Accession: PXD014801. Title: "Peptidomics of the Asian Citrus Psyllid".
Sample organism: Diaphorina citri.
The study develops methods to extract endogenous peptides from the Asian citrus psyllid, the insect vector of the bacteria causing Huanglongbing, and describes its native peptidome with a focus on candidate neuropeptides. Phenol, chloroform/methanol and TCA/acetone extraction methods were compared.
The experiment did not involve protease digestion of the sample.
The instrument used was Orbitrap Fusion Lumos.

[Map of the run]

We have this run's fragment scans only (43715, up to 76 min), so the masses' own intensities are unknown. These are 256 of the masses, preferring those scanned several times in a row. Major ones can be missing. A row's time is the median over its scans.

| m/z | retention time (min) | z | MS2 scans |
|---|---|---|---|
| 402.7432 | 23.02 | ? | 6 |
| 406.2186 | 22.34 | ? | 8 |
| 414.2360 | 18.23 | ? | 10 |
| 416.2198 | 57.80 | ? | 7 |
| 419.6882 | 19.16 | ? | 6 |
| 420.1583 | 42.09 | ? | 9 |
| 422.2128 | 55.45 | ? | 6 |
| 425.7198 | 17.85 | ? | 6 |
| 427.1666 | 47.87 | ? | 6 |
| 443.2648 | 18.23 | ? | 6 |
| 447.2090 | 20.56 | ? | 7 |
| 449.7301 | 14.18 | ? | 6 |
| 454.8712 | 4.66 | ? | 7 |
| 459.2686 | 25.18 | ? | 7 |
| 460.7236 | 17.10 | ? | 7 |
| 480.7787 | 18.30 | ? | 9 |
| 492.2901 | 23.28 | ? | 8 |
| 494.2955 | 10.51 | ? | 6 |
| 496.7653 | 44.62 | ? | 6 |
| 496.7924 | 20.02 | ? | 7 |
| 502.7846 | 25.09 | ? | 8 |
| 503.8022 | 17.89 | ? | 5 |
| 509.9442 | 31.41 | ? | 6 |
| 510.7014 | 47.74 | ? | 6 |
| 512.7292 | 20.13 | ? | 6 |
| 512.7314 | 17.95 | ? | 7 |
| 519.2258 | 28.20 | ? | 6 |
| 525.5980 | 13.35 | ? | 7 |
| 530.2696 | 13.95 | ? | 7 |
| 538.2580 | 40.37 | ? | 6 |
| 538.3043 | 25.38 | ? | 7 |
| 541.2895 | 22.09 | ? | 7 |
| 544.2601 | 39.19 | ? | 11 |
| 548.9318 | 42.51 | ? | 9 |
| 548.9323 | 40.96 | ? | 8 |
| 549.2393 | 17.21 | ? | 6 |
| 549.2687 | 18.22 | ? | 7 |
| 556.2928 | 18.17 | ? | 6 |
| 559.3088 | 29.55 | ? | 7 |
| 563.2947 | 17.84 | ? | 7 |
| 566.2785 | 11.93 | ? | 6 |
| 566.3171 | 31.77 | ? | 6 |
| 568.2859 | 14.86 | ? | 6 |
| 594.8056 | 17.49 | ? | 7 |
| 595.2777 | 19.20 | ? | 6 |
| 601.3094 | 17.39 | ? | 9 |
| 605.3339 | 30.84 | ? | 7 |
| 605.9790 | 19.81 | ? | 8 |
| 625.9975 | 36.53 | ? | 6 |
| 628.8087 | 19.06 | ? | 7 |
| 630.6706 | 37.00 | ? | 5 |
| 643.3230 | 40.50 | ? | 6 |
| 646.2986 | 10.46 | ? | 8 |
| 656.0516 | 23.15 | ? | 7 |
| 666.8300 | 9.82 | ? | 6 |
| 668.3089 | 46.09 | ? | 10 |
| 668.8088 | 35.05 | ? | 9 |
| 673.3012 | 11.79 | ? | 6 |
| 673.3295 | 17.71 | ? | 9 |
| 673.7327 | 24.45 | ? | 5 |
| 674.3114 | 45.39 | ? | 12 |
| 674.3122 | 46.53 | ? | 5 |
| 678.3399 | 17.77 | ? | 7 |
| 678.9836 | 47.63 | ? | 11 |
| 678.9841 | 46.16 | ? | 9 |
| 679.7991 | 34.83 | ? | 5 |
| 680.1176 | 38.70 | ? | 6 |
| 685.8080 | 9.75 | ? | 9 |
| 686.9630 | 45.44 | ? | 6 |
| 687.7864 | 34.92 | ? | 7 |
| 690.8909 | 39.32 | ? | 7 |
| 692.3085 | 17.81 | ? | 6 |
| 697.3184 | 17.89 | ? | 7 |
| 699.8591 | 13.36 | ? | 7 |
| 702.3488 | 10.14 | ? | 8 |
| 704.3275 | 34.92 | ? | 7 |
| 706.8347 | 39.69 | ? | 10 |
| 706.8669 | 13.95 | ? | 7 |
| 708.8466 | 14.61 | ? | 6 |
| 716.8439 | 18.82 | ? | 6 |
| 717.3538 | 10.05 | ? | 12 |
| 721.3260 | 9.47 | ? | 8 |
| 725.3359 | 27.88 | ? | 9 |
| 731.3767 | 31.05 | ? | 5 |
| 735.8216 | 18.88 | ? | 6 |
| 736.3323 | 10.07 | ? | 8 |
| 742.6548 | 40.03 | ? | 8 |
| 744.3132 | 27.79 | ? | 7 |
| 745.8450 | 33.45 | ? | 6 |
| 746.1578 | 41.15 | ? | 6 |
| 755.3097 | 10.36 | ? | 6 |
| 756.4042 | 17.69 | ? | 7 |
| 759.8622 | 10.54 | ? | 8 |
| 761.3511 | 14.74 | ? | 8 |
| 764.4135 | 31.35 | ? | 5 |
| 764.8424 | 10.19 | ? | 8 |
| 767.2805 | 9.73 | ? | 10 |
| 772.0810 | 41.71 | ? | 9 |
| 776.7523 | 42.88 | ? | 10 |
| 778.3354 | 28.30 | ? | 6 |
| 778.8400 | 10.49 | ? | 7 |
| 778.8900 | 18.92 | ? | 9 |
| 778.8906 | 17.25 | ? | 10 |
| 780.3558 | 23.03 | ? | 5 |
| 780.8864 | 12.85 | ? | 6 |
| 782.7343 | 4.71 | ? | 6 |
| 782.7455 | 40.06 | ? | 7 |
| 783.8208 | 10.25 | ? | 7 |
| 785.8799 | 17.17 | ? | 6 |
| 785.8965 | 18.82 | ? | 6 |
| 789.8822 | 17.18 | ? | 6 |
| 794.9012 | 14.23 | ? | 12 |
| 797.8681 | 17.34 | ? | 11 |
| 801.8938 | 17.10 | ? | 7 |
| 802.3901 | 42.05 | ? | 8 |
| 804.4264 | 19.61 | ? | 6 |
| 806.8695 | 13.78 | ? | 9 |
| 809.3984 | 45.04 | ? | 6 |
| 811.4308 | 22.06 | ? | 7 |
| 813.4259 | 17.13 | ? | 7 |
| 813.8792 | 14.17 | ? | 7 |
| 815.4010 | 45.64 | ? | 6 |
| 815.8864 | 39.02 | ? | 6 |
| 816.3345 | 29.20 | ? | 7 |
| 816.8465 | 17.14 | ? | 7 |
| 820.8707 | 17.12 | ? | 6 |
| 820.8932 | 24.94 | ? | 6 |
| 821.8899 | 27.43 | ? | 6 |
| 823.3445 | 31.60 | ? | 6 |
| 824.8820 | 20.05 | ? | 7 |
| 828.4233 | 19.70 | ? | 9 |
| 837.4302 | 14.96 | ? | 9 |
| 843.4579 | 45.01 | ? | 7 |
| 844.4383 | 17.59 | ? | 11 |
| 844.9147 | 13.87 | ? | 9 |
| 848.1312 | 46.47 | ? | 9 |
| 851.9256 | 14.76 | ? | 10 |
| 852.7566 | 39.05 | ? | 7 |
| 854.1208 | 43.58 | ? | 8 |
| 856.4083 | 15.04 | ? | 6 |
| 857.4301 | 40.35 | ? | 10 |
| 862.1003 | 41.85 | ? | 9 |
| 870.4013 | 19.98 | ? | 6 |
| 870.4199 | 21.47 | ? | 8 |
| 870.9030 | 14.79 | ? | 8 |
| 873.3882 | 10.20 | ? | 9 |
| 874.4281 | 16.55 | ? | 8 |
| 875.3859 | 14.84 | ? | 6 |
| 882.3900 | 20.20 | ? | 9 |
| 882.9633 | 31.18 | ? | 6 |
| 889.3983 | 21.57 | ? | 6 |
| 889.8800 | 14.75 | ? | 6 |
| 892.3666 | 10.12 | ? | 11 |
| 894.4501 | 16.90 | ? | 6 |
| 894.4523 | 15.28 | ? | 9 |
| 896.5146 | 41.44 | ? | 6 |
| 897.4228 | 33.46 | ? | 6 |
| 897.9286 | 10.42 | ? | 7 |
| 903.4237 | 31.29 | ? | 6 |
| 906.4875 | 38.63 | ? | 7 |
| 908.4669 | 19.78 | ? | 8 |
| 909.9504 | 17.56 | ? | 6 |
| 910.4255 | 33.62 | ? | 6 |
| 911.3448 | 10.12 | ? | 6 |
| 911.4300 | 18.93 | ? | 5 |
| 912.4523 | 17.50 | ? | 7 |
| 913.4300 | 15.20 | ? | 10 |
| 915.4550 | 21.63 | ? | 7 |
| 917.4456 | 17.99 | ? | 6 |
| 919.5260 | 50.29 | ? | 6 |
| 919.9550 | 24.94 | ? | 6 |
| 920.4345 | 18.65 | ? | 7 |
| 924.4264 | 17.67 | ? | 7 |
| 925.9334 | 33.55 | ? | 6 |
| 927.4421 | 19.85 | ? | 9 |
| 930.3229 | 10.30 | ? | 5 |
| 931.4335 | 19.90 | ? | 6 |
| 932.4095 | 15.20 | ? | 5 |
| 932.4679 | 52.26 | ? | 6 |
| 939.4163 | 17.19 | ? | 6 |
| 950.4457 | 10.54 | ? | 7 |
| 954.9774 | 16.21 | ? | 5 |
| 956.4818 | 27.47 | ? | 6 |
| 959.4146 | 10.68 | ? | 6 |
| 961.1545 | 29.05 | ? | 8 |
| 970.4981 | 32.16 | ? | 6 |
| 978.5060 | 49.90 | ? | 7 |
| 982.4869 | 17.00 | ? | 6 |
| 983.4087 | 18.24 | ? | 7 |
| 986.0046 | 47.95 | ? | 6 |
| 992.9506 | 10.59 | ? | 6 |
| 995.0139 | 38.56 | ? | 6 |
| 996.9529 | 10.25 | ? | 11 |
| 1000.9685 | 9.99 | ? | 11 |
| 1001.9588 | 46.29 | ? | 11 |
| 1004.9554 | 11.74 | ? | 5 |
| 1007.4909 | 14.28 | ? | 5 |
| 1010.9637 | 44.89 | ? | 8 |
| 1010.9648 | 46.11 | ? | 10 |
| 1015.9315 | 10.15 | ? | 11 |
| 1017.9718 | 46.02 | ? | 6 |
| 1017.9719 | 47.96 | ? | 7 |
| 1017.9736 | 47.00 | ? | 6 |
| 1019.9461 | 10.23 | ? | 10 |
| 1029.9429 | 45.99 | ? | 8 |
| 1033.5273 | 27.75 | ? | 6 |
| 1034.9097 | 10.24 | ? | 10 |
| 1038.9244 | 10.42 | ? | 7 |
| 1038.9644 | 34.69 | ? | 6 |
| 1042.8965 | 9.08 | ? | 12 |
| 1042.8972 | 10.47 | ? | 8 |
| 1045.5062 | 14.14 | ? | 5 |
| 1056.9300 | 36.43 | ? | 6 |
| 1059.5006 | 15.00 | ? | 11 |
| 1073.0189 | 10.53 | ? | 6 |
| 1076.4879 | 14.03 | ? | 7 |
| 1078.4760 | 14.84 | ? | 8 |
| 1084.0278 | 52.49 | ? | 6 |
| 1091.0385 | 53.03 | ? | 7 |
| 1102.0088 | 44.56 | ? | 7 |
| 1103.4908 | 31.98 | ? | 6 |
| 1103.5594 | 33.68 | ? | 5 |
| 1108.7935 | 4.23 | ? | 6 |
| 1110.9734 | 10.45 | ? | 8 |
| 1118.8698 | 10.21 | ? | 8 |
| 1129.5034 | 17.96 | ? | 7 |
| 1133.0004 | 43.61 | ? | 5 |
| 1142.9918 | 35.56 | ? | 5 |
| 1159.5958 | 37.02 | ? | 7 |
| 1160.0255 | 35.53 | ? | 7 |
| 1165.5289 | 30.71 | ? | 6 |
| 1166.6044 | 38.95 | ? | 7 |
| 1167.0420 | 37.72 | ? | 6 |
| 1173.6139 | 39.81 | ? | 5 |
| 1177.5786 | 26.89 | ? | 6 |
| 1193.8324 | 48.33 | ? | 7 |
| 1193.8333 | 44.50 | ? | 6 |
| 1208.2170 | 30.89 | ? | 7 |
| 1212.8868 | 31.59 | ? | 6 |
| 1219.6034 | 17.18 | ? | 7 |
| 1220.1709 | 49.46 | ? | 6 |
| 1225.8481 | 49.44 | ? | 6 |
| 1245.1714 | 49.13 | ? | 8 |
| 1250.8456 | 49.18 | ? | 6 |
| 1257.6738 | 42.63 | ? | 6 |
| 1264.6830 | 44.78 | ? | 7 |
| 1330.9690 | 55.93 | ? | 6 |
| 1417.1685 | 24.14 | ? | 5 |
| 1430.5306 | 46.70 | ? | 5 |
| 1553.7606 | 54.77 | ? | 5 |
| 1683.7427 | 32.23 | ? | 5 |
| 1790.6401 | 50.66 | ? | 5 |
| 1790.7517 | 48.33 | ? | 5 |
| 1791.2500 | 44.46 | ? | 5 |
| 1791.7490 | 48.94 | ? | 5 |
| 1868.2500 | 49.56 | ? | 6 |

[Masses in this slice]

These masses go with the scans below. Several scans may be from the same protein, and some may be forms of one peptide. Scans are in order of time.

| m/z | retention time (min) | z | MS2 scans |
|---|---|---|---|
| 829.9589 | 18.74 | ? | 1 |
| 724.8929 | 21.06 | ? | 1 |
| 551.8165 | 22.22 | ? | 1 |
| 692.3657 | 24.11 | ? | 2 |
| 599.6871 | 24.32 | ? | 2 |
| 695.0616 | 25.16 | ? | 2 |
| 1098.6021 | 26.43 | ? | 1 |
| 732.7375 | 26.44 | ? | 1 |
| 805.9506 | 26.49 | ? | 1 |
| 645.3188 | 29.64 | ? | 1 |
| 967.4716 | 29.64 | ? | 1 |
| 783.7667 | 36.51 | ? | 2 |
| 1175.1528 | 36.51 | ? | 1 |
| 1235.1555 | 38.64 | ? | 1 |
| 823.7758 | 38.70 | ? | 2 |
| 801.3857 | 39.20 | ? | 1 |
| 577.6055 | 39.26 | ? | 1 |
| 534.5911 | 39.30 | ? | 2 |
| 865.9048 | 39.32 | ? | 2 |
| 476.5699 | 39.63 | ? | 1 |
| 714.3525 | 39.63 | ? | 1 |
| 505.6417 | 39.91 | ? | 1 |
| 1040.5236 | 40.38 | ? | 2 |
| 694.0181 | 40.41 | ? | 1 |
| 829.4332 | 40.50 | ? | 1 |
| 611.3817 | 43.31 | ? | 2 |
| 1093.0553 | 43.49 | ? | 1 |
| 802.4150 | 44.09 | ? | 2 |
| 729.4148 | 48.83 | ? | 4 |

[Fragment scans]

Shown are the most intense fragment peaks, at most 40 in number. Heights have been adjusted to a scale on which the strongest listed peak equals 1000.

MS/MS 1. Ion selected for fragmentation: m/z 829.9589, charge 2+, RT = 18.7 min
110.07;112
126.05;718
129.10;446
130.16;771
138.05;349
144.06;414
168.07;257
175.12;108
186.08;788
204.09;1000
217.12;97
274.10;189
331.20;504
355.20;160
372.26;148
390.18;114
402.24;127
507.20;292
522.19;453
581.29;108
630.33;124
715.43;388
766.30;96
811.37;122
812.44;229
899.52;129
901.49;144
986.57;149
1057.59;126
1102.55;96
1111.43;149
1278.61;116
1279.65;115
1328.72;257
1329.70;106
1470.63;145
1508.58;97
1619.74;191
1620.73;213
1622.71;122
Suggested sequence: SADLSKASKAGAVAAPSK
Confidence: 90%
From: Dihydrolipoamide acetyltransferase component of pyruvate dehydrogenase complex (LOC103512808, A0A3Q0J0I9)
Fragment ions: 129.10 = y1-H2O, 217.12 = y2-NH3, 274.10 = b3, 331.20 = y3, 402.24 = y4, 986.57 = y11, 1057.59 = y12, 1328.72 = b15

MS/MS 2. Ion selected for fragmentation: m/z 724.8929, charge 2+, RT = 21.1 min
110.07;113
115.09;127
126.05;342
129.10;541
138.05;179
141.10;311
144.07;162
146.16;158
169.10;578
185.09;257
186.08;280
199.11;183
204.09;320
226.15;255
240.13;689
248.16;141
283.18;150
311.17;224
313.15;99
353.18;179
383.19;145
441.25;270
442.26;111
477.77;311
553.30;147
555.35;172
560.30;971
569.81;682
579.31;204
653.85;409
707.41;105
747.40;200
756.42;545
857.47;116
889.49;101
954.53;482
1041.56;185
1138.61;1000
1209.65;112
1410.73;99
Suggested sequence: AAPAPSPTPVPSQKT
Confidence: 99%
From: Dihydrolipoamide acetyltransferase component of pyruvate dehydrogenase complex (LOC103512808, A0A3Q0J0I9)
Fragment ions: 115.09 = a2, 141.10 = internal AP-CO, 169.10 = internal AP, 185.09 = internal PS, 199.11 = internal PT, 240.13 = b3, 248.16 = y2, 283.18 = a4, 311.17 = b4, 313.15 = internal PSQ, 353.18 = internal PAPS, 383.19 = internal PSPT, 441.25 = internal PSQK, 477.77 = y9++, 560.30 = y5, 569.81 = y11++, 579.31 = internal PSPTPV, 653.85 = y13++, 756.42 = y7, 857.47 = y8, 954.53 = y9, 1041.56 = y10, 1138.61 = y11, 1209.65 = y12

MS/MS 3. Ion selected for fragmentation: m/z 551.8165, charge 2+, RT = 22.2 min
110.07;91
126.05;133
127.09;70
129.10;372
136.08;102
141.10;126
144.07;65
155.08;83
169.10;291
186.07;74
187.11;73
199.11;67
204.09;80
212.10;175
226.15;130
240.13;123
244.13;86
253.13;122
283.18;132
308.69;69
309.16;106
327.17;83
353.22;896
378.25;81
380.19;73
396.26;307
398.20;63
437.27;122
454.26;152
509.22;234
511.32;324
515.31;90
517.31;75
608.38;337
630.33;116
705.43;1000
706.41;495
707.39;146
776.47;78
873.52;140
Suggested sequence: ASAPAPPPPKVA
Confidence: 90%
From: Dihydrolipoamide acetyltransferase component of pyruvate dehydrogenase complex (LOC103512808, A0A3Q0J0I9)
Fragment ions: 141.10 = internal AP-CO, 169.10 = internal AP, 212.10 = b3-H2O, 226.15 = internal PK, 240.13 = internal APA, 309.16 = b4-H2O, 327.17 = b4, 353.22 = y7++, 380.19 = b5-H2O, 396.26 = y4-H2O, 398.20 = b5, 437.27 = y9++, 511.32 = y5, 517.31 = internal PPPPK, 608.38 = y6, 705.43 = y7, 776.47 = y8, 873.52 = y9

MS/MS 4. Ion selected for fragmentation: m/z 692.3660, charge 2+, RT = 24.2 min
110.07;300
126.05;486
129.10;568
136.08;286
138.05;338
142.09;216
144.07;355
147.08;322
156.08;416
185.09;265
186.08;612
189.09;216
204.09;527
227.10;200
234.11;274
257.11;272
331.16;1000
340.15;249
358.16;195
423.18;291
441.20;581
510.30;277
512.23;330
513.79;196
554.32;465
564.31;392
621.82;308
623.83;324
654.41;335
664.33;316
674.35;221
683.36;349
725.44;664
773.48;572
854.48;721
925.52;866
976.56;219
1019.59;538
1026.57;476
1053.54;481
Suggested sequence: [Acetyl]-VDTTAEATKRLH
Confidence: 99%
From: Sorting nexin-3 (LOC103514182, A0A1S3D9U8)
Fragment ions: 110.07 = imm. H, 142.09 = b1, 156.08 = y1, 257.11 = b2, 340.15 = b3-H2O, 358.16 = b3, 441.20 = b4-H2O, 512.23 = b5-H2O, 513.79 = y9++, 564.31 = y10++, 621.82 = y11++, 654.41 = y5, 683.36 = prec-H2O++, 725.44 = y6, 854.48 = y7, 925.52 = y8, 1026.57 = y9

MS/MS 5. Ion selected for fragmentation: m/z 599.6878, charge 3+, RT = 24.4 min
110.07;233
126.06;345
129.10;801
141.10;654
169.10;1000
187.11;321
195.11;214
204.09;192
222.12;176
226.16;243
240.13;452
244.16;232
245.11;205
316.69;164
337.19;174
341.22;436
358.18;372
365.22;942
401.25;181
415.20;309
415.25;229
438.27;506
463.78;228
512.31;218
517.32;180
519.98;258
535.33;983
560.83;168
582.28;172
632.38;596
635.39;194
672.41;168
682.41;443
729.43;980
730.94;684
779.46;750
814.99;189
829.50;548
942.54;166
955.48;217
Suggested sequence: APAPPPPKVAAAPPPPPPK
Confidence: 99%
From: Dihydrolipoamide acetyltransferase component of pyruvate dehydrogenase complex (LOC103512808, A0A3Q0J0I9)
Fragment ions: 129.10 = y1-H2O, 141.10 = a2, 169.10 = b2, 195.11 = internal PP, 222.12 = b3-H2O, 226.16 = y2-H2O, 240.13 = b3, 244.16 = y2, 316.69 = y6++, 337.19 = b4, 341.22 = y3, 365.22 = y7++, 438.27 = y4, 463.78 = b10++, 517.32 = internal PPPPK, 519.98 = y16+++, 535.33 = y5, 632.38 = y6, 682.41 = y14++, 729.43 = y7, 730.94 = y15++, 779.46 = y16++, 814.99 = y17++, 942.54 = y10

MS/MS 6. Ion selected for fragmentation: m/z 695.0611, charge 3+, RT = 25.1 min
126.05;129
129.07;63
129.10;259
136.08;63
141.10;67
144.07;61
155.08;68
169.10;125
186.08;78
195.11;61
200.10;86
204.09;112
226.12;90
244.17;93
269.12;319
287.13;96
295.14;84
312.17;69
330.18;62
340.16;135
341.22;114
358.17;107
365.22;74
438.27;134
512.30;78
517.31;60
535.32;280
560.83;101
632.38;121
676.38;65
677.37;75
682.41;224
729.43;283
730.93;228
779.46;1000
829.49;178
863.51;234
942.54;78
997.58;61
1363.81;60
Compared with scan 5, the neutral mass is about 286.12 Da heavier. Shared peaks include that scan's y5, y6, y7, y7++, y10, y14++, y15++ and y16++.
Suggested sequence: AGASAPAPPPPKVAAAPPPPPPK
Confidence: 99%
From: Dihydrolipoamide acetyltransferase component of pyruvate dehydrogenase complex (LOC103512808, A0A3Q0J0I9)
Fragment ions: 129.07 = b2, 129.10 = y1-H2O, 141.10 = internal AP-CO, 169.10 = internal AP, 195.11 = internal PP, 200.10 = b3, 244.17 = y2, 269.12 = b4-H2O, 287.13 = b4, 330.18 = a5, 340.16 = b5-H2O, 341.22 = y3, 358.17 = b5, 365.22 = y7++, 438.27 = y4, 517.31 = internal PPPPK, 535.32 = y5, 632.38 = y6, 682.41 = y14++, 729.43 = y7, 730.93 = y15++, 779.46 = y16++, 863.51 = y18++, 942.54 = y10, 1363.81 = y14

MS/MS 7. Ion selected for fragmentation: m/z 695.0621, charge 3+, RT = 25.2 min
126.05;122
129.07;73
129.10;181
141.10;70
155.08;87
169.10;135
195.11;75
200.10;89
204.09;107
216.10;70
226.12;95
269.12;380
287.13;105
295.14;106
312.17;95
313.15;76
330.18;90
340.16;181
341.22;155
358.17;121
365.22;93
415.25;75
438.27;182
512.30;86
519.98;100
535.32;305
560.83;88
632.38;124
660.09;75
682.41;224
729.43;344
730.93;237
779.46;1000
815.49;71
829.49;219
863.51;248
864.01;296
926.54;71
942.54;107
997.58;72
Same precursor as scan 6 and at about the same time. Shared peaks include scan 6's y6, y7, y7++, y10, y14++, y15++, y16++ and y18++.
Suggested sequence: AGASAPAPPPPKVAAAPPPPPPK
Confidence: 99%
From: Dihydrolipoamide acetyltransferase component of pyruvate dehydrogenase complex (LOC103512808, A0A3Q0J0I9)
Fragment ions: 129.07 = b2, 129.10 = y1-H2O, 141.10 = internal AP-CO, 169.10 = internal AP, 195.11 = internal PP, 200.10 = b3, 216.10 = internal GAS, 269.12 = b4-H2O, 287.13 = b4, 330.18 = a5, 340.16 = b5-H2O, 341.22 = y3, 358.17 = b5, 365.22 = y7++, 438.27 = y4, 535.32 = y5, 632.38 = y6, 682.41 = y14++, 729.43 = y7, 730.93 = y15++, 779.46 = y16++, 863.51 = y18++, 864.01 = y18++ M+1, 942.54 = y10

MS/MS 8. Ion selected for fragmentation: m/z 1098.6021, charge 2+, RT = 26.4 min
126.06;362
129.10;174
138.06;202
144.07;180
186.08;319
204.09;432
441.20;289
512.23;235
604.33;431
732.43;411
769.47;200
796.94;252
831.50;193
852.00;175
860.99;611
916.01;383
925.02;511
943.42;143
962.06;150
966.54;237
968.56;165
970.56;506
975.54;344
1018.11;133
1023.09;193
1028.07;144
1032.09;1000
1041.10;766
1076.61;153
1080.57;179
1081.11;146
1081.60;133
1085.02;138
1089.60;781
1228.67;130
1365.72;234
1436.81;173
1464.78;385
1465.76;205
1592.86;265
Compared with scan 4, the neutral mass is about 812.47 Da heavier. Moved by the same mass, divided by the ion's charge: that scan's y1 to 968.56 (y8 here), y10++ to 970.56 (y17++ here), y11++ to 1028.07 (y18++ here).
Suggested sequence: [Acetyl]-VDTTAEATKRLHVKKQTLD
Confidence: 99%
From: Sorting nexin-3 (LOC103514182, A0A1S3D9U8)
Fragment ions: 441.20 = b4-H2O, 512.23 = b5-H2O, 604.33 = y5, 732.43 = y6, 769.47 = y13++, 796.94 = b14++, 831.50 = y7, 852.00 = b15-H2O++, 860.99 = b15++, 916.01 = b16-H2O++, 925.02 = b16++, 966.54 = b17-H2O++, 968.56 = y8, 970.56 = y17++, 975.54 = b17++, 1023.09 = b18-H2O++, 1028.07 = y18++, 1032.09 = b18++, 1089.60 = prec-H2O++, 1228.67 = b11, 1365.72 = b12, 1464.78 = b13, 1592.86 = b14

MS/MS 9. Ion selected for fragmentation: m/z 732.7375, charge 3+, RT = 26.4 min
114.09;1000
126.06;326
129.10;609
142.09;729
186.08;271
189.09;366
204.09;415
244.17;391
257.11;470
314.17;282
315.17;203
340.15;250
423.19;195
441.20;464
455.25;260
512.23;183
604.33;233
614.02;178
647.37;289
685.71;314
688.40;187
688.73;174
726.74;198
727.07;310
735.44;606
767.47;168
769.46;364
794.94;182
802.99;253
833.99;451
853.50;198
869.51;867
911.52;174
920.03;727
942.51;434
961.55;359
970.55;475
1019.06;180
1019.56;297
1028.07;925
Same neutral mass as scan 8, at another charge and at about the same time. The peaks in common include scan 8's y5, y13++, y17++ and y18++.
Suggested sequence: [Acetyl]-VDTTAEATKRLHVKKQTLD
Confidence: 90%
From: Sorting nexin-3 (LOC103514182, A0A1S3D9U8)
Fragment ions: 114.09 = a1, 142.09 = b1, 257.11 = b2, 340.15 = b3-H2O, 441.20 = b4-H2O, 512.23 = b5-H2O, 604.33 = y5, 647.37 = y17+++, 685.71 = y18+++, 726.74 = prec-H2O+++, 727.07 = prec-NH3+++, 769.46 = y13++, 833.99 = y14++, 869.51 = y15++, 911.52 = y16-NH3++, 920.03 = y16++, 961.55 = y17-H2O++, 970.55 = y17++, 1019.06 = y18-H2O++, 1019.56 = y18-NH3++, 1028.07 = y18++

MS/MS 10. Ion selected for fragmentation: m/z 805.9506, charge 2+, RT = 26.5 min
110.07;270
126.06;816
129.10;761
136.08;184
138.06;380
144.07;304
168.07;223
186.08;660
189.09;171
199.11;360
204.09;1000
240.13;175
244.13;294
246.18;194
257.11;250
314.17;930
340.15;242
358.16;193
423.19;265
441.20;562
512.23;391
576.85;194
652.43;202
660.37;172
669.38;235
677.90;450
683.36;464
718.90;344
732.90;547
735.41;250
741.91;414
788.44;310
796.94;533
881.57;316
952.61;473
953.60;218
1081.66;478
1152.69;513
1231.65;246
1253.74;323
Against scan 4, the neutral mass is about 227.17 Da heavier. Recurring here: that scan's b2 and b3. Shifted by that mass: scan 4's y5 to 881.57 (y7 here), y6 to 952.61 (y8 here), y7 to 1081.66 (y9 here), y8 to 1152.69 (y10 here), y9 to 1253.74 (y11 here).
Suggested sequence: [Acetyl]-VDTTAEATKRLHVK
Confidence: 99%
From: Sorting nexin-3 (LOC103514182, A0A1S3D9U8)
Fragment ions: 110.07 = imm. H, 129.10 = y1-H2O, 246.18 = y2, 257.11 = b2, 340.15 = b3-H2O, 358.16 = b3, 441.20 = b4-H2O, 512.23 = b5-H2O, 576.85 = y10++, 652.43 = y5, 669.38 = y12-NH3++, 677.90 = y12++, 683.36 = b12++, 732.90 = b13++, 735.41 = y13++, 796.94 = prec-H2O++, 881.57 = y7, 952.61 = y8, 1081.66 = y9, 1152.69 = y10, 1253.74 = y11

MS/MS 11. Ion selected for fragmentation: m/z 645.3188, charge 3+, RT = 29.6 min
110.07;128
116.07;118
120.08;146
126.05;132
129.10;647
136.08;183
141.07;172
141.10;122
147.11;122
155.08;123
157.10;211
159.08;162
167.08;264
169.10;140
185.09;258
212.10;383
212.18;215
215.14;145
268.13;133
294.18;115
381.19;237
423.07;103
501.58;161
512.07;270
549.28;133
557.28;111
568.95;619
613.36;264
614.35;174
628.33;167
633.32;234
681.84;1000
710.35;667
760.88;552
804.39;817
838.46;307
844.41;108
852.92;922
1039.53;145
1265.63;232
Suggested sequence: ASAPSTGPPESNPFRSGFK
Confidence: 99%
From: Vesicular acetylcholine transporter (LOC103508622, A0A1S3D026)
Fragment ions: 120.08 = imm. F, 129.10 = y1-H2O, 141.07 = b2-H2O, 141.10 = internal AP-CO, 147.11 = y1, 155.08 = internal GP, 157.10 = internal PS-CO, 159.08 = b2, 167.08 = internal PS-H2O, 169.10 = internal AP, 185.09 = internal PS, 212.10 = b3-H2O, 294.18 = y2, 568.95 = y16+++, 633.32 = y11++, 681.84 = y12++, 710.35 = y13++, 760.88 = y14++, 804.39 = y15++, 838.46 = y7, 844.41 = y16-NH3++, 852.92 = y16++, 1039.53 = y9, 1265.63 = y11

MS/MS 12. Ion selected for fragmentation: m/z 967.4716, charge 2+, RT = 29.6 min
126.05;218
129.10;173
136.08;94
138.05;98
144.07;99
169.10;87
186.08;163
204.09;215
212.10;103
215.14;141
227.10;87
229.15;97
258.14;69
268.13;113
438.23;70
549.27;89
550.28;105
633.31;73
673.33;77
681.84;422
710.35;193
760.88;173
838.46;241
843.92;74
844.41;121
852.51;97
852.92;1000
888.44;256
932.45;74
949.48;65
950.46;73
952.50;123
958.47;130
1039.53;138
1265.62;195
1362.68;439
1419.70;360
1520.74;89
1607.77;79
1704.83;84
The same neutral mass as scan 11, at another charge and at about the same time. Shared peaks include that scan's y7, y9, y11, y11++, y12++, y13++, y14++ and y16++.
Suggested sequence: ASAPSTGPPESNPFRSGFK
Confidence: 99%
From: Vesicular acetylcholine transporter (LOC103508622, A0A1S3D026)
Fragment ions: 129.10 = y1-H2O, 169.10 = internal AP, 212.10 = b3-H2O, 227.10 = internal PE, 438.23 = y4, 633.31 = y11++, 673.33 = y12-NH3++, 681.84 = y12++, 710.35 = y13++, 760.88 = y14++, 838.46 = y7, 843.92 = y16-H2O++, 844.41 = y16-NH3++, 852.92 = y16++, 888.44 = y17++, 952.50 = y8, 958.47 = prec-H2O++, 1039.53 = y9, 1265.62 = y11, 1362.68 = y12, 1419.70 = y13, 1520.74 = y14, 1607.77 = y15, 1704.83 = y16

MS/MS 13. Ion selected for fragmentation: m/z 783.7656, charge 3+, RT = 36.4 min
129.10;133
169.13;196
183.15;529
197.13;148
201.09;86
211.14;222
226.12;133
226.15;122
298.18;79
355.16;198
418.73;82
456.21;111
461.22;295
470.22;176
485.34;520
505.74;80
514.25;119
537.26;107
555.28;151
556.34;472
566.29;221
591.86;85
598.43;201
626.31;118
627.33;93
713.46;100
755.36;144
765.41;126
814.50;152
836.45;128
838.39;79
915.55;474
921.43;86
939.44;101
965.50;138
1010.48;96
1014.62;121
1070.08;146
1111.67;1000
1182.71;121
Suggested sequence: PIPQETVAETTAPVTTDIPKIK
Confidence: 99%
From: Protein NASP homolog (LOC103519813, A0A3Q0JIK9)
Fragment ions: 129.10 = y1-H2O, 169.13 = internal PV-CO, 183.15 = a2, 197.13 = internal PV, 201.09 = internal AE, 211.14 = b2, 226.12 = internal PQ, 226.15 = internal PK, 298.18 = internal PVT, 355.16 = internal PQE, 456.21 = internal PQET, 485.34 = y4, 514.25 = internal PVTTD, 555.28 = internal PQETV, 556.34 = y10++, 591.86 = y11++, 598.43 = y5, 626.31 = internal PQETVA, 627.33 = internal PVTTDI, 713.46 = y6, 765.41 = b7, 814.50 = y7, 836.45 = b8, 915.55 = y8, 1014.62 = y9, 1070.08 = y20++, 1111.67 = y10, 1182.71 = y11

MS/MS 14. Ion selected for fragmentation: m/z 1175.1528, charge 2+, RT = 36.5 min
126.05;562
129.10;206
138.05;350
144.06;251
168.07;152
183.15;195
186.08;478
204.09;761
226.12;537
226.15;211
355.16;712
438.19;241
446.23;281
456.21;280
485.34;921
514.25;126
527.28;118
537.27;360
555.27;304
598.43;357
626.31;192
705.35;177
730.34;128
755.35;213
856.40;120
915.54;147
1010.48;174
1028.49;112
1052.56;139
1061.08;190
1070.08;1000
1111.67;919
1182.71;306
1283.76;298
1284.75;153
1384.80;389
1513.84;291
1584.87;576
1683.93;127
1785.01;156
Same neutral mass as scan 13, at another charge and at about the same time. Recurring here: scan 13's y4, y5, y8, y10, y11 and y20++.
Suggested sequence: PIPQETVAETTAPVTTDIPKIK
Confidence: 99%
From: Protein NASP homolog (LOC103519813, A0A3Q0JIK9)
Fragment ions: 129.10 = y1-H2O, 183.15 = a2, 226.12 = internal PQ, 226.15 = internal PK, 355.16 = internal PQE, 456.21 = internal PQET, 485.34 = y4, 514.25 = internal PVTTD, 598.43 = y5, 626.31 = internal PQETVA, 915.54 = y8, 1061.08 = y20-H2O++, 1070.08 = y20++, 1111.67 = y10, 1182.71 = y11, 1283.76 = y12, 1384.80 = y13, 1513.84 = y14, 1584.87 = y15, 1683.93 = y16, 1785.01 = y17

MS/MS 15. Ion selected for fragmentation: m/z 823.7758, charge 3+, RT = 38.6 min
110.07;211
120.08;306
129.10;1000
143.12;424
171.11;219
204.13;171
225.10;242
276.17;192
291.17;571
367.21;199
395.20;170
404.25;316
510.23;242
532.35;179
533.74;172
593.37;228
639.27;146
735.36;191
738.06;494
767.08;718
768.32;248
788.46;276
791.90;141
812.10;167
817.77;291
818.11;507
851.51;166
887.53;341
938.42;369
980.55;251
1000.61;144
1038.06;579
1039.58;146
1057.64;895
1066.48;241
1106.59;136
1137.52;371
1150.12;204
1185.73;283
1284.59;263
Suggested sequence: GISHDEEGLQAFKGLVQQKLSGK
Confidence: 99%
From: Glutathione S-transferase 1 (LOC103512792, A0A1S4EFV7)
Fragment ions: 110.07 = imm. H, 120.08 = imm. F, 129.10 = y1-H2O, 143.12 = a2, 171.11 = b2, 204.13 = y2, 225.10 = internal SH, 276.17 = internal FK, 291.17 = y3, 367.21 = a4, 395.20 = b4, 404.25 = y4, 510.23 = b5, 532.35 = y5, 533.74 = b10++, 593.37 = y11++, 639.27 = b6, 735.36 = b14++, 738.06 = y20+++, 767.08 = y21+++, 768.32 = b7, 788.46 = y7, 791.90 = b15++, 817.77 = prec-H2O+++, 818.11 = prec-NH3+++, 851.51 = y16++, 887.53 = y8, 938.42 = b9, 980.55 = y18++, 1000.61 = y9, 1038.06 = y19++, 1057.64 = y10, 1066.48 = b10, 1106.59 = y20++, 1137.52 = b11, 1150.12 = y21++, 1185.73 = y11, 1284.59 = b12

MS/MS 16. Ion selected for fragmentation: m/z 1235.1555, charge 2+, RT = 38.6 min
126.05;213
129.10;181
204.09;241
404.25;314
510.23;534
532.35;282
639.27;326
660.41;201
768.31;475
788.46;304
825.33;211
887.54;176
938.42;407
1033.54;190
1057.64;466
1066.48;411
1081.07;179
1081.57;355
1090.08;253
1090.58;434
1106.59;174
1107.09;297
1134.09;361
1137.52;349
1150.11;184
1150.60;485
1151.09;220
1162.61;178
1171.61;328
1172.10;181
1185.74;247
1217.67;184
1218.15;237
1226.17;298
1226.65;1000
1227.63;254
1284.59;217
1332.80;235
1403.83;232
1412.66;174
Same neutral mass as scan 15, in a different charge state and at about the same time. The peaks in common include scan 15's y4, y5, y7, y8, y10, y11, y20++ and y21++.
Suggested sequence: GISHDEEGLQAFKGLVQQKLSGK
Confidence: 99%
From: Glutathione S-transferase 1 (LOC103512792, A0A1S4EFV7)
Fragment ions: 129.10 = y1-H2O, 404.25 = y4, 510.23 = b5, 532.35 = y5, 639.27 = b6, 660.41 = y6, 768.31 = b7, 788.46 = y7, 825.33 = b8, 887.54 = y8, 938.42 = b9, 1033.54 = b19++, 1057.64 = y10, 1066.48 = b10, 1081.07 = b20-H2O++, 1081.57 = b20-NH3++, 1090.08 = b20++, 1090.58 = b20++ M+1, 1106.59 = y20++, 1107.09 = y20++ M+1, 1137.52 = b11, 1150.11 = y21++, 1150.60 = y21++ M+1, 1185.74 = y11, 1226.17 = prec-H2O++, 1226.65 = prec-NH3++, 1284.59 = b12, 1332.80 = y12, 1403.83 = y13, 1412.66 = b13

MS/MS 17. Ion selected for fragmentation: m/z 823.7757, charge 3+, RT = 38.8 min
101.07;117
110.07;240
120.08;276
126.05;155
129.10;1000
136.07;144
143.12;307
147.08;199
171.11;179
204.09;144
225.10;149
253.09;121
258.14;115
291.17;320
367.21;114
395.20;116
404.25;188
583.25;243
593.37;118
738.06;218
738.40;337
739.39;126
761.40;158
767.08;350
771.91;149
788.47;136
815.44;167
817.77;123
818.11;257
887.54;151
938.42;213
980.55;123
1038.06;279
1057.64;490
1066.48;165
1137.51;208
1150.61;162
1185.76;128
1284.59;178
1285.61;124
The same precursor as scan 15 and at about the same time. Shared peaks include scan 15's y7, y8, y10, y11++, y18++, y19++, y20+++ and y21+++.
Suggested sequence: GISHDEEGLQAFKGLVQQKLSGK
Confidence: 99%
From: Glutathione S-transferase 1 (LOC103512792, A0A1S4EFV7)
Fragment ions: 101.07 = imm. Q, 110.07 = imm. H, 120.08 = imm. F, 129.10 = y1-H2O, 143.12 = a2, 171.11 = b2, 225.10 = internal SH, 253.09 = internal HD, 258.14 = b3, 291.17 = y3, 367.21 = a4, 395.20 = b4, 404.25 = y4, 593.37 = y11++, 738.06 = y20+++, 738.40 = y20+++ M+1, 767.08 = y21+++, 788.47 = y7, 817.77 = prec-H2O+++, 818.11 = prec-NH3+++, 887.54 = y8, 938.42 = b9, 980.55 = y18++, 1038.06 = y19++, 1057.64 = y10, 1066.48 = b10, 1137.51 = b11, 1284.59 = b12

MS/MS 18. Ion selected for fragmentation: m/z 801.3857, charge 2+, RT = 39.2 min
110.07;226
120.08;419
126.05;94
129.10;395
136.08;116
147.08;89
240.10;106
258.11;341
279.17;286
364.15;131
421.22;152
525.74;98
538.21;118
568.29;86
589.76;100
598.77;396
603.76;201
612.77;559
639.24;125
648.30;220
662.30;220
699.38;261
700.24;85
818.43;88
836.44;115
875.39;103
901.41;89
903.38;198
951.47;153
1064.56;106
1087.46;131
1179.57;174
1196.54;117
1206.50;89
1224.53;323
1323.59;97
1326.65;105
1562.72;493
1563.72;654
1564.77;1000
Suggested sequence: SSTFDIDHPSHVFL
Confidence: 99%
From: Uncharacterized protein LOC113469268 (LOC113469268, A0A3Q0J7F0)
Fragment ions: 110.07 = imm. H, 120.08 = imm. F, 147.08 = a2, 258.11 = b3-H2O, 279.17 = y2, 364.15 = internal TFD, 421.22 = internal PSHV, 538.21 = b5, 568.29 = internal PSHVF, 603.76 = b11-H2O++, 612.77 = b11++, 662.30 = b12++, 699.38 = y6, 818.43 = y7-H2O, 836.44 = y7, 875.39 = a8, 903.38 = b8, 951.47 = y8, 1064.56 = y9, 1087.46 = b10, 1179.57 = y10, 1196.54 = a11, 1224.53 = b11, 1323.59 = b12, 1326.65 = y11

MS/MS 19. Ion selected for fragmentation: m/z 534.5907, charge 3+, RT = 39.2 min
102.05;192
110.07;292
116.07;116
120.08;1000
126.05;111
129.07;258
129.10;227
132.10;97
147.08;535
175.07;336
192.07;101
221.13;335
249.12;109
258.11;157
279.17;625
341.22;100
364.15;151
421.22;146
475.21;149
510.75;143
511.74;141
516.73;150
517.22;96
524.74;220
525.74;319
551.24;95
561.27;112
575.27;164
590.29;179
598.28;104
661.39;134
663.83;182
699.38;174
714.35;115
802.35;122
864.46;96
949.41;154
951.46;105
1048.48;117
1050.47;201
Same neutral mass as scan 18, in a different charge state and at about the same time. Shared peaks include that scan's y2, y6 and y8.
Suggested sequence: SSTFDIDHPSHVFL
Confidence: 99%
From: Uncharacterized protein LOC113469268 (LOC113469268, A0A3Q0J7F0)
Fragment ions: 110.07 = imm. H, 120.08 = imm. F, 132.10 = y1, 147.08 = a2, 175.07 = b2, 221.13 = internal TF-CO, 249.12 = internal TF, 258.11 = b3-H2O, 279.17 = y2, 364.15 = internal TFD, 421.22 = internal PSHV, 590.29 = y10++, 663.83 = y11++, 699.38 = y6, 714.35 = y12++, 951.46 = y8

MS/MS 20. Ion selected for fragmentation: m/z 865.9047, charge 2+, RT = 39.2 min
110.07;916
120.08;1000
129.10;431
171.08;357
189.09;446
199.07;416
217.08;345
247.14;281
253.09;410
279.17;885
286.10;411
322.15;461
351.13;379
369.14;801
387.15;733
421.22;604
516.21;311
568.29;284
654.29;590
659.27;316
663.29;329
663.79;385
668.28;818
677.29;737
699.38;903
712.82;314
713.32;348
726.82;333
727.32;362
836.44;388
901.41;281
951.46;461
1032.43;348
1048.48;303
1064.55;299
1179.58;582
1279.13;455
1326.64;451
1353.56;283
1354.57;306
Against scan 18, the neutral mass is about 129.04 Da heavier. The peaks in common include that scan's y2, y6, y7, y8, y9, y10 and y11. Shifted by that mass, divided by the ion's charge: scan 18's b8 to 1032.43 (b9 here), b11 to 1353.56 (b12 here), b11++ to 677.29 (b12++ here), b12++ to 726.82 (b13++ here).
Suggested sequence: ESSTFDIDHPSHVFL
Confidence: 99%
From: Uncharacterized protein LOC113469268 (LOC113469268, A0A3Q0J7F0)
Fragment ions: 110.07 = imm. H, 120.08 = imm. F, 189.09 = a2, 199.07 = b2-H2O, 217.08 = b2, 247.14 = internal VF, 253.09 = internal DH, 279.17 = y2, 286.10 = b3-H2O, 322.15 = internal HPS, 387.15 = b4-H2O, 421.22 = internal PSHV, 568.29 = internal PSHVF, 668.28 = b12-H2O++, 677.29 = b12++, 699.38 = y6, 726.82 = b13++, 727.32 = b13++ M+1, 836.44 = y7, 951.46 = y8, 1032.43 = b9, 1064.55 = y9, 1179.58 = y10, 1326.64 = y11, 1353.56 = b12, 1354.57 = b12 M+1

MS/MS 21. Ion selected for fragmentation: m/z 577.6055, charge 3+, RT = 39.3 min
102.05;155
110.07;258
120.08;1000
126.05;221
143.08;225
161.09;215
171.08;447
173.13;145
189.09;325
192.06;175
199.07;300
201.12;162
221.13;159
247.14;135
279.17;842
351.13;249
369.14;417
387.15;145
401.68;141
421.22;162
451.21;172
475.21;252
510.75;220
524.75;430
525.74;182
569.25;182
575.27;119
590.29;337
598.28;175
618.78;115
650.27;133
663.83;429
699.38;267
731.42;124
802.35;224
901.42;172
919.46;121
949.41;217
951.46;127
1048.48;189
The same neutral mass as scan 20, in a different charge state and at about the same time. Recurring here: that scan's y2, y6 and y8.
Suggested sequence: ESSTFDIDHPSHVFL
Confidence: 90%
From: Uncharacterized protein LOC113469268 (LOC113469268, A0A3Q0J7F0)
Fragment ions: 102.05 = a1, 110.07 = imm. H, 120.08 = imm. F, 189.09 = a2, 199.07 = b2-H2O, 247.14 = internal VF, 279.17 = y2, 387.15 = b4-H2O, 421.22 = internal PSHV, 590.29 = y10++, 663.83 = y11++, 699.38 = y6, 951.46 = y8

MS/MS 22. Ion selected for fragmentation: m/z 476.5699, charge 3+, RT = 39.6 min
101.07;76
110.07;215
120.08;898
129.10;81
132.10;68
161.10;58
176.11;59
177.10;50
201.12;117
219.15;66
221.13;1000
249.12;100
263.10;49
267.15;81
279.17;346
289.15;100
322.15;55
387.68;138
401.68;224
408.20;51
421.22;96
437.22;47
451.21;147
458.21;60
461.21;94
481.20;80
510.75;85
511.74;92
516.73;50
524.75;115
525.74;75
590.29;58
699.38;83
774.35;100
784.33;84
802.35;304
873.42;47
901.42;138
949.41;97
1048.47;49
Compared with scan 19, this peptide measures about 174.06 Da lighter. The peaks in common include that scan's y1, y2, y6 and y10++.
Suggested sequence: TFDIDHPSHVFL
Confidence: 90%
From: Uncharacterized protein LOC113469268 (LOC113469268, A0A3Q0J7F0)
Fragment ions: 110.07 = imm. H, 120.08 = imm. F, 132.10 = y1, 221.13 = a2, 249.12 = b2, 263.10 = internal FD, 279.17 = y2, 322.15 = internal HPS, 421.22 = internal PSHV, 481.20 = internal DIDH, 516.73 = b9-H2O++, 525.74 = b9++, 590.29 = y10++, 699.38 = y6

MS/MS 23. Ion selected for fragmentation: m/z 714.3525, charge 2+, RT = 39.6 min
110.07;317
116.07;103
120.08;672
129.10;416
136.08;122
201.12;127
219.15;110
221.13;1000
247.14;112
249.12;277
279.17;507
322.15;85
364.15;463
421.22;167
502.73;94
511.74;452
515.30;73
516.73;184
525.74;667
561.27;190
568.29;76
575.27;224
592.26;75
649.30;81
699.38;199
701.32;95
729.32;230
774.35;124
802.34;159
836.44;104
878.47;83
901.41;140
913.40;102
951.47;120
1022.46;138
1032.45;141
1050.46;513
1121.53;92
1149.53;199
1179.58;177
The same neutral mass as scan 22, in a different charge state and at about the same time. The peaks in common include that scan's b2, b9++, y2 and y6.
Suggested sequence: TFDIDHPSHVFL
Confidence: 99%
From: Uncharacterized protein LOC113469268 (LOC113469268, A0A3Q0J7F0)
Fragment ions: 110.07 = imm. H, 120.08 = imm. F, 219.15 = internal VF-CO, 221.13 = a2, 247.14 = internal VF, 249.12 = b2, 279.17 = y2, 322.15 = internal HPS, 364.15 = b3, 421.22 = internal PSHV, 515.30 = y4, 516.73 = b9-H2O++, 525.74 = b9++, 568.29 = internal PSHVF, 575.27 = b10++, 592.26 = b5, 699.38 = y6, 729.32 = b6, 836.44 = y7, 913.40 = b8, 951.47 = y8, 1022.46 = a9, 1032.45 = b9-H2O, 1050.46 = b9, 1121.53 = a10, 1149.53 = b10, 1179.58 = y10

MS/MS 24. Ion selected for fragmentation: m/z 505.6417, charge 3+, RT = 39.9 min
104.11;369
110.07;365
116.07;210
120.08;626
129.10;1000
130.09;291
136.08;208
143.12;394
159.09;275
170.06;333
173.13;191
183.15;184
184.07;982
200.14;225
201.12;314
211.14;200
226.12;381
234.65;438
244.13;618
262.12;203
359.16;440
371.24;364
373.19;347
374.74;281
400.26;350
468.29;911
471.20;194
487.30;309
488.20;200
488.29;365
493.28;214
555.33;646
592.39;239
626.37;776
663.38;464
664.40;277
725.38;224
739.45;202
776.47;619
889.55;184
Suggested sequence: GLILHEIIASPPVR
Confidence: 90%
From: Glutathione S-transferase 1 (LOC103512792, A0A1S4EFV7)
Fragment ions: 110.07 = imm. H, 143.12 = a2, 234.65 = y4++, 371.24 = y3, 468.29 = y4, 493.28 = internal ILHE, 555.33 = y5, 626.37 = y6, 663.38 = b6, 739.45 = y7, 776.47 = b7, 889.55 = b8

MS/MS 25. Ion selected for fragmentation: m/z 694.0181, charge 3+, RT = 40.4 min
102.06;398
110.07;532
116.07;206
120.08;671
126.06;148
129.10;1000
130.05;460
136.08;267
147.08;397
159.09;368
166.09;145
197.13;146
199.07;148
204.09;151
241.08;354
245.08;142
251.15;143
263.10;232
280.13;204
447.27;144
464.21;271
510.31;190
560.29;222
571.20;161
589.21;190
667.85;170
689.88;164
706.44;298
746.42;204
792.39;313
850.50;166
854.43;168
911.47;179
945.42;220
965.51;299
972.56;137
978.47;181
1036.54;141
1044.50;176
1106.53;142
Suggested sequence: [Acetyl]-SEDNTLSRVADGSPVHILQ
Confidence: 99%
From: Gamma-secretase subunit PEN-2 (LOC103511763, A0A1S3D5C1)
Fragment ions: 102.06 = a1, 110.07 = imm. H, 130.05 = b1, 147.08 = y1, 197.13 = internal PV, 241.08 = b2-H2O, 245.08 = internal ED, 251.15 = internal HI, 447.27 = internal PVHI, 464.21 = b8-H2O++, 510.31 = y4, 571.20 = b5-H2O, 589.21 = b5, 689.88 = y13++, 746.42 = y14++, 911.47 = y17++, 945.42 = b8, 965.51 = y9, 1036.54 = y10, 1044.50 = b9

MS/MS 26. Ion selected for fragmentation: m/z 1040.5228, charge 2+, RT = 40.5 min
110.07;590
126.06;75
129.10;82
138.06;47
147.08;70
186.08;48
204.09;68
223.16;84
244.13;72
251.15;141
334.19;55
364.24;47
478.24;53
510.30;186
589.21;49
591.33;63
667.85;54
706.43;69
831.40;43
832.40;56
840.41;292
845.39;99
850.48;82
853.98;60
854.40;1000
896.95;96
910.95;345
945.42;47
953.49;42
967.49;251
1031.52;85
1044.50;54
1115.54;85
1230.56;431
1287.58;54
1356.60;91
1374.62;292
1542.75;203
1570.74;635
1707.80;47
The same neutral mass as scan 25, at another charge and at about the same time. Shared peaks include scan 25's b5, b9, y1 and y4.
Suggested sequence: [Acetyl]-SEDNTLSRVADGSPVHILQ
Confidence: 99%
From: Gamma-secretase subunit PEN-2 (LOC103511763, A0A1S3D5C1)
Fragment ions: 110.07 = imm. H, 147.08 = y1, 223.16 = internal HI-CO, 251.15 = internal HI, 334.19 = internal PVH, 364.24 = internal HIL, 510.30 = y4, 589.21 = b5, 706.43 = y6, 845.39 = b16-H2O++, 850.48 = y8, 854.40 = b16++, 910.95 = b17++, 967.49 = b18++, 1031.52 = prec-H2O++, 1044.50 = b9, 1115.54 = b10, 1230.56 = b11, 1287.58 = b12, 1356.60 = b13-H2O, 1374.62 = b13, 1542.75 = a15, 1570.74 = b15, 1707.80 = b16

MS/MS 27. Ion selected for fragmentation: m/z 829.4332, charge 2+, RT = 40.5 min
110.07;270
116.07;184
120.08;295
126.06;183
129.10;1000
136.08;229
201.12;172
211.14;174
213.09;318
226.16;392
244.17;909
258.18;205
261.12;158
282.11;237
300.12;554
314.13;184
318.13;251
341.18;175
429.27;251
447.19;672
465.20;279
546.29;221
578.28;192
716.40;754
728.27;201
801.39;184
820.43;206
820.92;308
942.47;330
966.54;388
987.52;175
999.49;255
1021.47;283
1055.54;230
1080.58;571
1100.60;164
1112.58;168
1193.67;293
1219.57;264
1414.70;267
Suggested sequence: [Acetyl]-TSSFINHLGLSTNPK
Confidence: 99%
From: ARL-6-interacting protein 1 homolog (LOC103516793, A0A3Q0J8Y4)
Fragment ions: 110.07 = imm. H, 116.07 = a1, 120.08 = imm. F, 129.10 = y1-H2O, 201.12 = internal LS, 213.09 = b2-H2O, 226.16 = y2-H2O, 244.17 = y2, 300.12 = b3-H2O, 318.13 = b3, 341.18 = y3-NH3, 447.19 = b4-H2O, 465.20 = b4, 546.29 = y5, 578.28 = b5, 716.40 = y7, 820.43 = prec-H2O++, 820.92 = prec-NH3++, 942.47 = b8, 966.54 = y9, 999.49 = b9, 1080.58 = y10, 1112.58 = b10, 1193.67 = y11, 1414.70 = b13

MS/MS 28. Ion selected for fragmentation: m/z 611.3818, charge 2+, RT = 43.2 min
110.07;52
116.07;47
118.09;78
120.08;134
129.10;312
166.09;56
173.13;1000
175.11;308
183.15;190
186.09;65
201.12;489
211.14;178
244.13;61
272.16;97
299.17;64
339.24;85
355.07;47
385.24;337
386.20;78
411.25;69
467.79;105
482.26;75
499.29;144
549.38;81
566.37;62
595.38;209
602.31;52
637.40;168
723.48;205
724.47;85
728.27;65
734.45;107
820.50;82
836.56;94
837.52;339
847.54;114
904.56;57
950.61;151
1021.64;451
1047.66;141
Suggested sequence: SIANLKPLPIGV
Confidence: 99%
From: Facilitated trehalose transporter Tret1-like (LOC103513969, A0A3Q0J369)
Fragment ions: 118.09 = y1, 173.13 = a2, 175.11 = y2, 183.15 = internal PL-CO, 186.09 = internal AN, 201.12 = b2, 211.14 = internal PL, 272.16 = b3, 299.17 = internal IAN, 339.24 = internal LKP, 385.24 = y4, 386.20 = b4, 467.79 = b9++, 482.26 = b5-NH3, 499.29 = b5, 595.38 = y6, 723.48 = y7, 820.50 = b8-NH3, 836.56 = y8, 837.52 = b8, 950.61 = y9, 1021.64 = y10, 1047.66 = b10

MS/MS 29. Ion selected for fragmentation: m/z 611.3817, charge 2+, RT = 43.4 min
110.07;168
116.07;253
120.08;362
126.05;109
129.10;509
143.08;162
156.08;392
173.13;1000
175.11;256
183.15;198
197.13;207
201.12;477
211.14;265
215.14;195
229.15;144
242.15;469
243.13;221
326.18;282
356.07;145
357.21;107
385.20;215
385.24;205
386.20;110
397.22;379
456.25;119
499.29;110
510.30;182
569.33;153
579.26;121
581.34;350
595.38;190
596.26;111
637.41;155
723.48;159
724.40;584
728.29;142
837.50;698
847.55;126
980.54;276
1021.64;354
The same precursor as scan 28 and at about the same time. Shared peaks include that scan's b2, b4, b5, y2, y4, y6, y7 and y10.
Suggested sequence: SIANLKPLPIGV
Confidence: 99%
From: Facilitated trehalose transporter Tret1-like (LOC103513969, A0A3Q0J369)
Fragment ions: 173.13 = a2, 175.11 = y2, 201.12 = b2, 385.24 = y4, 386.20 = b4, 499.29 = b5, 595.38 = y6, 723.48 = y7, 1021.64 = y10

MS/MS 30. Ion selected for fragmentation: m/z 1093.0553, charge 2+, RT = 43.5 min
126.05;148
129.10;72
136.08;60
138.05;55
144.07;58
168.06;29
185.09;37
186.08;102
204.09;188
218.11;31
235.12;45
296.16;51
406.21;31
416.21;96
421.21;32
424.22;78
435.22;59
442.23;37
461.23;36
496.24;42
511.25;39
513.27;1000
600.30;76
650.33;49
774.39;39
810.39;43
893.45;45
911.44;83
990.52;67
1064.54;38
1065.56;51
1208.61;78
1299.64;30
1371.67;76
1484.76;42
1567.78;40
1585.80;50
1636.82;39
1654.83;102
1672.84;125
Suggested sequence: HPPICVYTPSLYLTSPPTQA
Confidence: 99%
From: Uncharacterized protein LOC113469268 (LOC113469268, A0A3Q0J7F0)
Fragment ions: 136.08 = imm. Y, 185.09 = internal PS, 218.11 = y2, 235.12 = b2, 296.16 = internal PPT, 416.21 = y4, 424.22 = internal PPTQ, 496.24 = y5-NH3, 513.27 = y5, 600.30 = y6, 810.39 = b7, 911.44 = b8, 1208.61 = b11, 1371.67 = b12, 1484.76 = b13, 1567.78 = b14-H2O, 1585.80 = b14, 1654.83 = b15-H2O, 1672.84 = b15

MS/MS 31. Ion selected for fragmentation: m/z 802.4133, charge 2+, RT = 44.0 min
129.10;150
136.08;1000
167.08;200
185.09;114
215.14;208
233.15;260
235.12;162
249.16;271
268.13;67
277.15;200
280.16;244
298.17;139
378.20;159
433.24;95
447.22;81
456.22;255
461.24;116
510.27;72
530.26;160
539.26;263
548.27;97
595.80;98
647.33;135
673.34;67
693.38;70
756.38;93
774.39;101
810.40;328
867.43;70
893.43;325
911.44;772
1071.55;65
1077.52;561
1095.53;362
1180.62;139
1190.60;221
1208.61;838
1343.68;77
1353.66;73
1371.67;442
Relative to scan 30, the neutral mass is about 581.28 Da lighter. Recurring here: scan 30's b2, b7, b8, b11 and b12.
Suggested sequence: HPPICVYTPSLYLT
Confidence: 99%
From: Uncharacterized protein LOC113469268 (LOC113469268, A0A3Q0J7F0)
Fragment ions: 136.08 = imm. Y, 167.08 = internal PS-H2O, 185.09 = internal PS, 215.14 = y2-H2O, 233.15 = y2, 235.12 = b2, 249.16 = internal LY-CO, 277.15 = internal LY, 280.16 = internal PSL-H2O, 298.17 = internal PSL, 378.20 = y3-H2O, 447.22 = b8-H2O++, 456.22 = b8++, 461.24 = internal VYTP, 510.27 = internal PPICV, 530.26 = b5-H2O, 539.26 = b10-H2O++, 548.27 = b5, 595.80 = b11-H2O++, 647.33 = b6, 673.34 = internal PPICVY, 693.38 = y6, 810.40 = b7, 893.43 = b8-H2O, 911.44 = b8, 1077.52 = b10-H2O, 1095.53 = b10, 1180.62 = a11, 1190.60 = b11-H2O, 1208.61 = b11, 1343.68 = a12, 1353.66 = b12-H2O, 1371.67 = b12

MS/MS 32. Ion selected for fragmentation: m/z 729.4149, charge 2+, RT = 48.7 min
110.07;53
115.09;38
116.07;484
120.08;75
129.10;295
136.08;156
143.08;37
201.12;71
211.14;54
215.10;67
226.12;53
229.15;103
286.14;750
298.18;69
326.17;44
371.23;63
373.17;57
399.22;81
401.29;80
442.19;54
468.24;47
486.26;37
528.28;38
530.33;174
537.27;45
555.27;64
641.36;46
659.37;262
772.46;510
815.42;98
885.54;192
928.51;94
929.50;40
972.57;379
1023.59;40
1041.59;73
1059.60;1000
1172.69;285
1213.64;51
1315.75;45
Suggested sequence: LVDASDITIREIL
Confidence: 90%
From: Glutamate receptor ionotropic, kainate 2-like (LOC103518028, A0A3Q0JBD0)
Fragment ions: 286.14 = internal VDA, 371.23 = a4, 373.17 = internal VDAS, 399.22 = b4, 468.24 = b5-H2O, 486.26 = b5, 530.33 = y4, 815.42 = b8, 928.51 = b9, 972.57 = y8, 1041.59 = y9-H2O, 1059.60 = y9, 1213.64 = b11

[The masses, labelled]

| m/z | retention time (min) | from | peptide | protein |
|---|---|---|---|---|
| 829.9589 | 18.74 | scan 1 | SADLSKASKAGAVAAPSK | Dihydrolipoamide acetyltransferase component of pyruvate dehydrogenase complex (A0A3Q0J0I9) |
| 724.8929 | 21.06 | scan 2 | AAPAPSPTPVPSQKT | Dihydrolipoamide acetyltransferase component of pyruvate dehydrogenase complex (A0A3Q0J0I9) |
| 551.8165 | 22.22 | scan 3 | ASAPAPPPPKVA | Dihydrolipoamide acetyltransferase component of pyruvate dehydrogenase complex (A0A3Q0J0I9) |
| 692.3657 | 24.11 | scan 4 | [Acetyl]-VDTTAEATKRLH | Sorting nexin-3 (A0A1S3D9U8) |
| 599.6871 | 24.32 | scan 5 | APAPPPPKVAAAPPPPPPK | Dihydrolipoamide acetyltransferase component of pyruvate dehydrogenase complex (A0A3Q0J0I9) |
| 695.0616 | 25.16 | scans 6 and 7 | AGASAPAPPPPKVAAAPPPPPPK | Dihydrolipoamide acetyltransferase component of pyruvate dehydrogenase complex (A0A3Q0J0I9) |
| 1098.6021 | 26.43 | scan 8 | [Acetyl]-VDTTAEATKRLHVKKQTLD | Sorting nexin-3 (A0A1S3D9U8) |
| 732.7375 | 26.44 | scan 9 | [Acetyl]-VDTTAEATKRLHVKKQTLD | Sorting nexin-3 (A0A1S3D9U8) |
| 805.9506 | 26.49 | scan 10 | [Acetyl]-VDTTAEATKRLHVK | Sorting nexin-3 (A0A1S3D9U8) |
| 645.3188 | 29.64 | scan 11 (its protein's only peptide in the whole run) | ASAPSTGPPESNPFRSGFK | Vesicular acetylcholine transporter (A0A1S3D026) (rests on one peptide) |
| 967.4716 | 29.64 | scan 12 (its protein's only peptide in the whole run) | ASAPSTGPPESNPFRSGFK | Vesicular acetylcholine transporter (A0A1S3D026) (rests on one peptide) |
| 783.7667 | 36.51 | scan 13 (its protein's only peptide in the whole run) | PIPQETVAETTAPVTTDIPKIK | Protein NASP homolog (A0A3Q0JIK9) (rests on one peptide) |
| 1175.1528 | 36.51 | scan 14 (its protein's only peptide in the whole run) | PIPQETVAETTAPVTTDIPKIK | Protein NASP homolog (A0A3Q0JIK9) (rests on one peptide) |
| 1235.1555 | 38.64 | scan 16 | GISHDEEGLQAFKGLVQQKLSGK | Glutathione S-transferase 1 (A0A1S4EFV7) |
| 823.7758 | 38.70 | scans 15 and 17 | GISHDEEGLQAFKGLVQQKLSGK | Glutathione S-transferase 1 (A0A1S4EFV7) |
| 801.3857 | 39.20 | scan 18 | SSTFDIDHPSHVFL | Uncharacterized protein LOC113469268 (A0A3Q0J7F0) |
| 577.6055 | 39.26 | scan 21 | ESSTFDIDHPSHVFL | Uncharacterized protein LOC113469268 (A0A3Q0J7F0) |
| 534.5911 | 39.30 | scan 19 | SSTFDIDHPSHVFL | Uncharacterized protein LOC113469268 (A0A3Q0J7F0) |
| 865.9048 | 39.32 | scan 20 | ESSTFDIDHPSHVFL | Uncharacterized protein LOC113469268 (A0A3Q0J7F0) |
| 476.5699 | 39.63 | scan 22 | TFDIDHPSHVFL | Uncharacterized protein LOC113469268 (A0A3Q0J7F0) |
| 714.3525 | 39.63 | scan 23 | TFDIDHPSHVFL | Uncharacterized protein LOC113469268 (A0A3Q0J7F0) |
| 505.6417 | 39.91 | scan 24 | GLILHEIIASPPVR | Glutathione S-transferase 1 (A0A1S4EFV7) |
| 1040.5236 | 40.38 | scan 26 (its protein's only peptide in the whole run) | [Acetyl]-SEDNTLSRVADGSPVHILQ | Gamma-secretase subunit PEN-2 (A0A1S3D5C1) (rests on one peptide) |
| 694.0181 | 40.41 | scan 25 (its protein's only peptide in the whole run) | [Acetyl]-SEDNTLSRVADGSPVHILQ | Gamma-secretase subunit PEN-2 (A0A1S3D5C1) (rests on one peptide) |
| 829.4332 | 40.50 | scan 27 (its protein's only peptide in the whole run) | [Acetyl]-TSSFINHLGLSTNPK | ARL-6-interacting protein 1 homolog (A0A3Q0J8Y4) (rests on one peptide) |
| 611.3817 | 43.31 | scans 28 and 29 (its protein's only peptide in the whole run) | SIANLKPLPIGV | Facilitated trehalose transporter Tret1-like (A0A3Q0J369) (rests on one peptide) |
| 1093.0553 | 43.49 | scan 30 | HPPICVYTPSLYLTSPPTQA | Uncharacterized protein LOC113469268 (A0A3Q0J7F0) |
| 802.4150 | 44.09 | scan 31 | HPPICVYTPSLYLT | Uncharacterized protein LOC113469268 (A0A3Q0J7F0) |
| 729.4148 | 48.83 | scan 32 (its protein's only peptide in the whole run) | LVDASDITIREIL | Glutamate receptor ionotropic, kainate 2-like (A0A3Q0JBD0) (rests on one peptide) |

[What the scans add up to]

- Scans 1, 2, 3, 5, 6 and 7: 5 peptides of Dihydrolipoamide acetyltransferase component of pyruvate dehydrogenase complex (LOC103512808, A0A3Q0J0I9). These scans cover residues 167-204 and 242-259 of its 860 residues.
- Scans 4, 8, 9 and 10: 3 peptides of Sorting nexin-3 (LOC103514182, A0A1S3D9U8). These scans cover residues 2-20 of its 163 residues.
- Scans 15, 16, 17 and 24: 2 peptides of Glutathione S-transferase 1 (LOC103512792, A0A1S4EFV7). These scans cover residues 2-15 and 195-217 of its 217 residues.
- Scans 18, 19, 20, 21, 22, 23, 30 and 31: 5 peptides of Uncharacterized protein LOC113469268 (LOC113469268, A0A3Q0J7F0). These scans cover residues 20-39 and 278-292 of its 553 residues.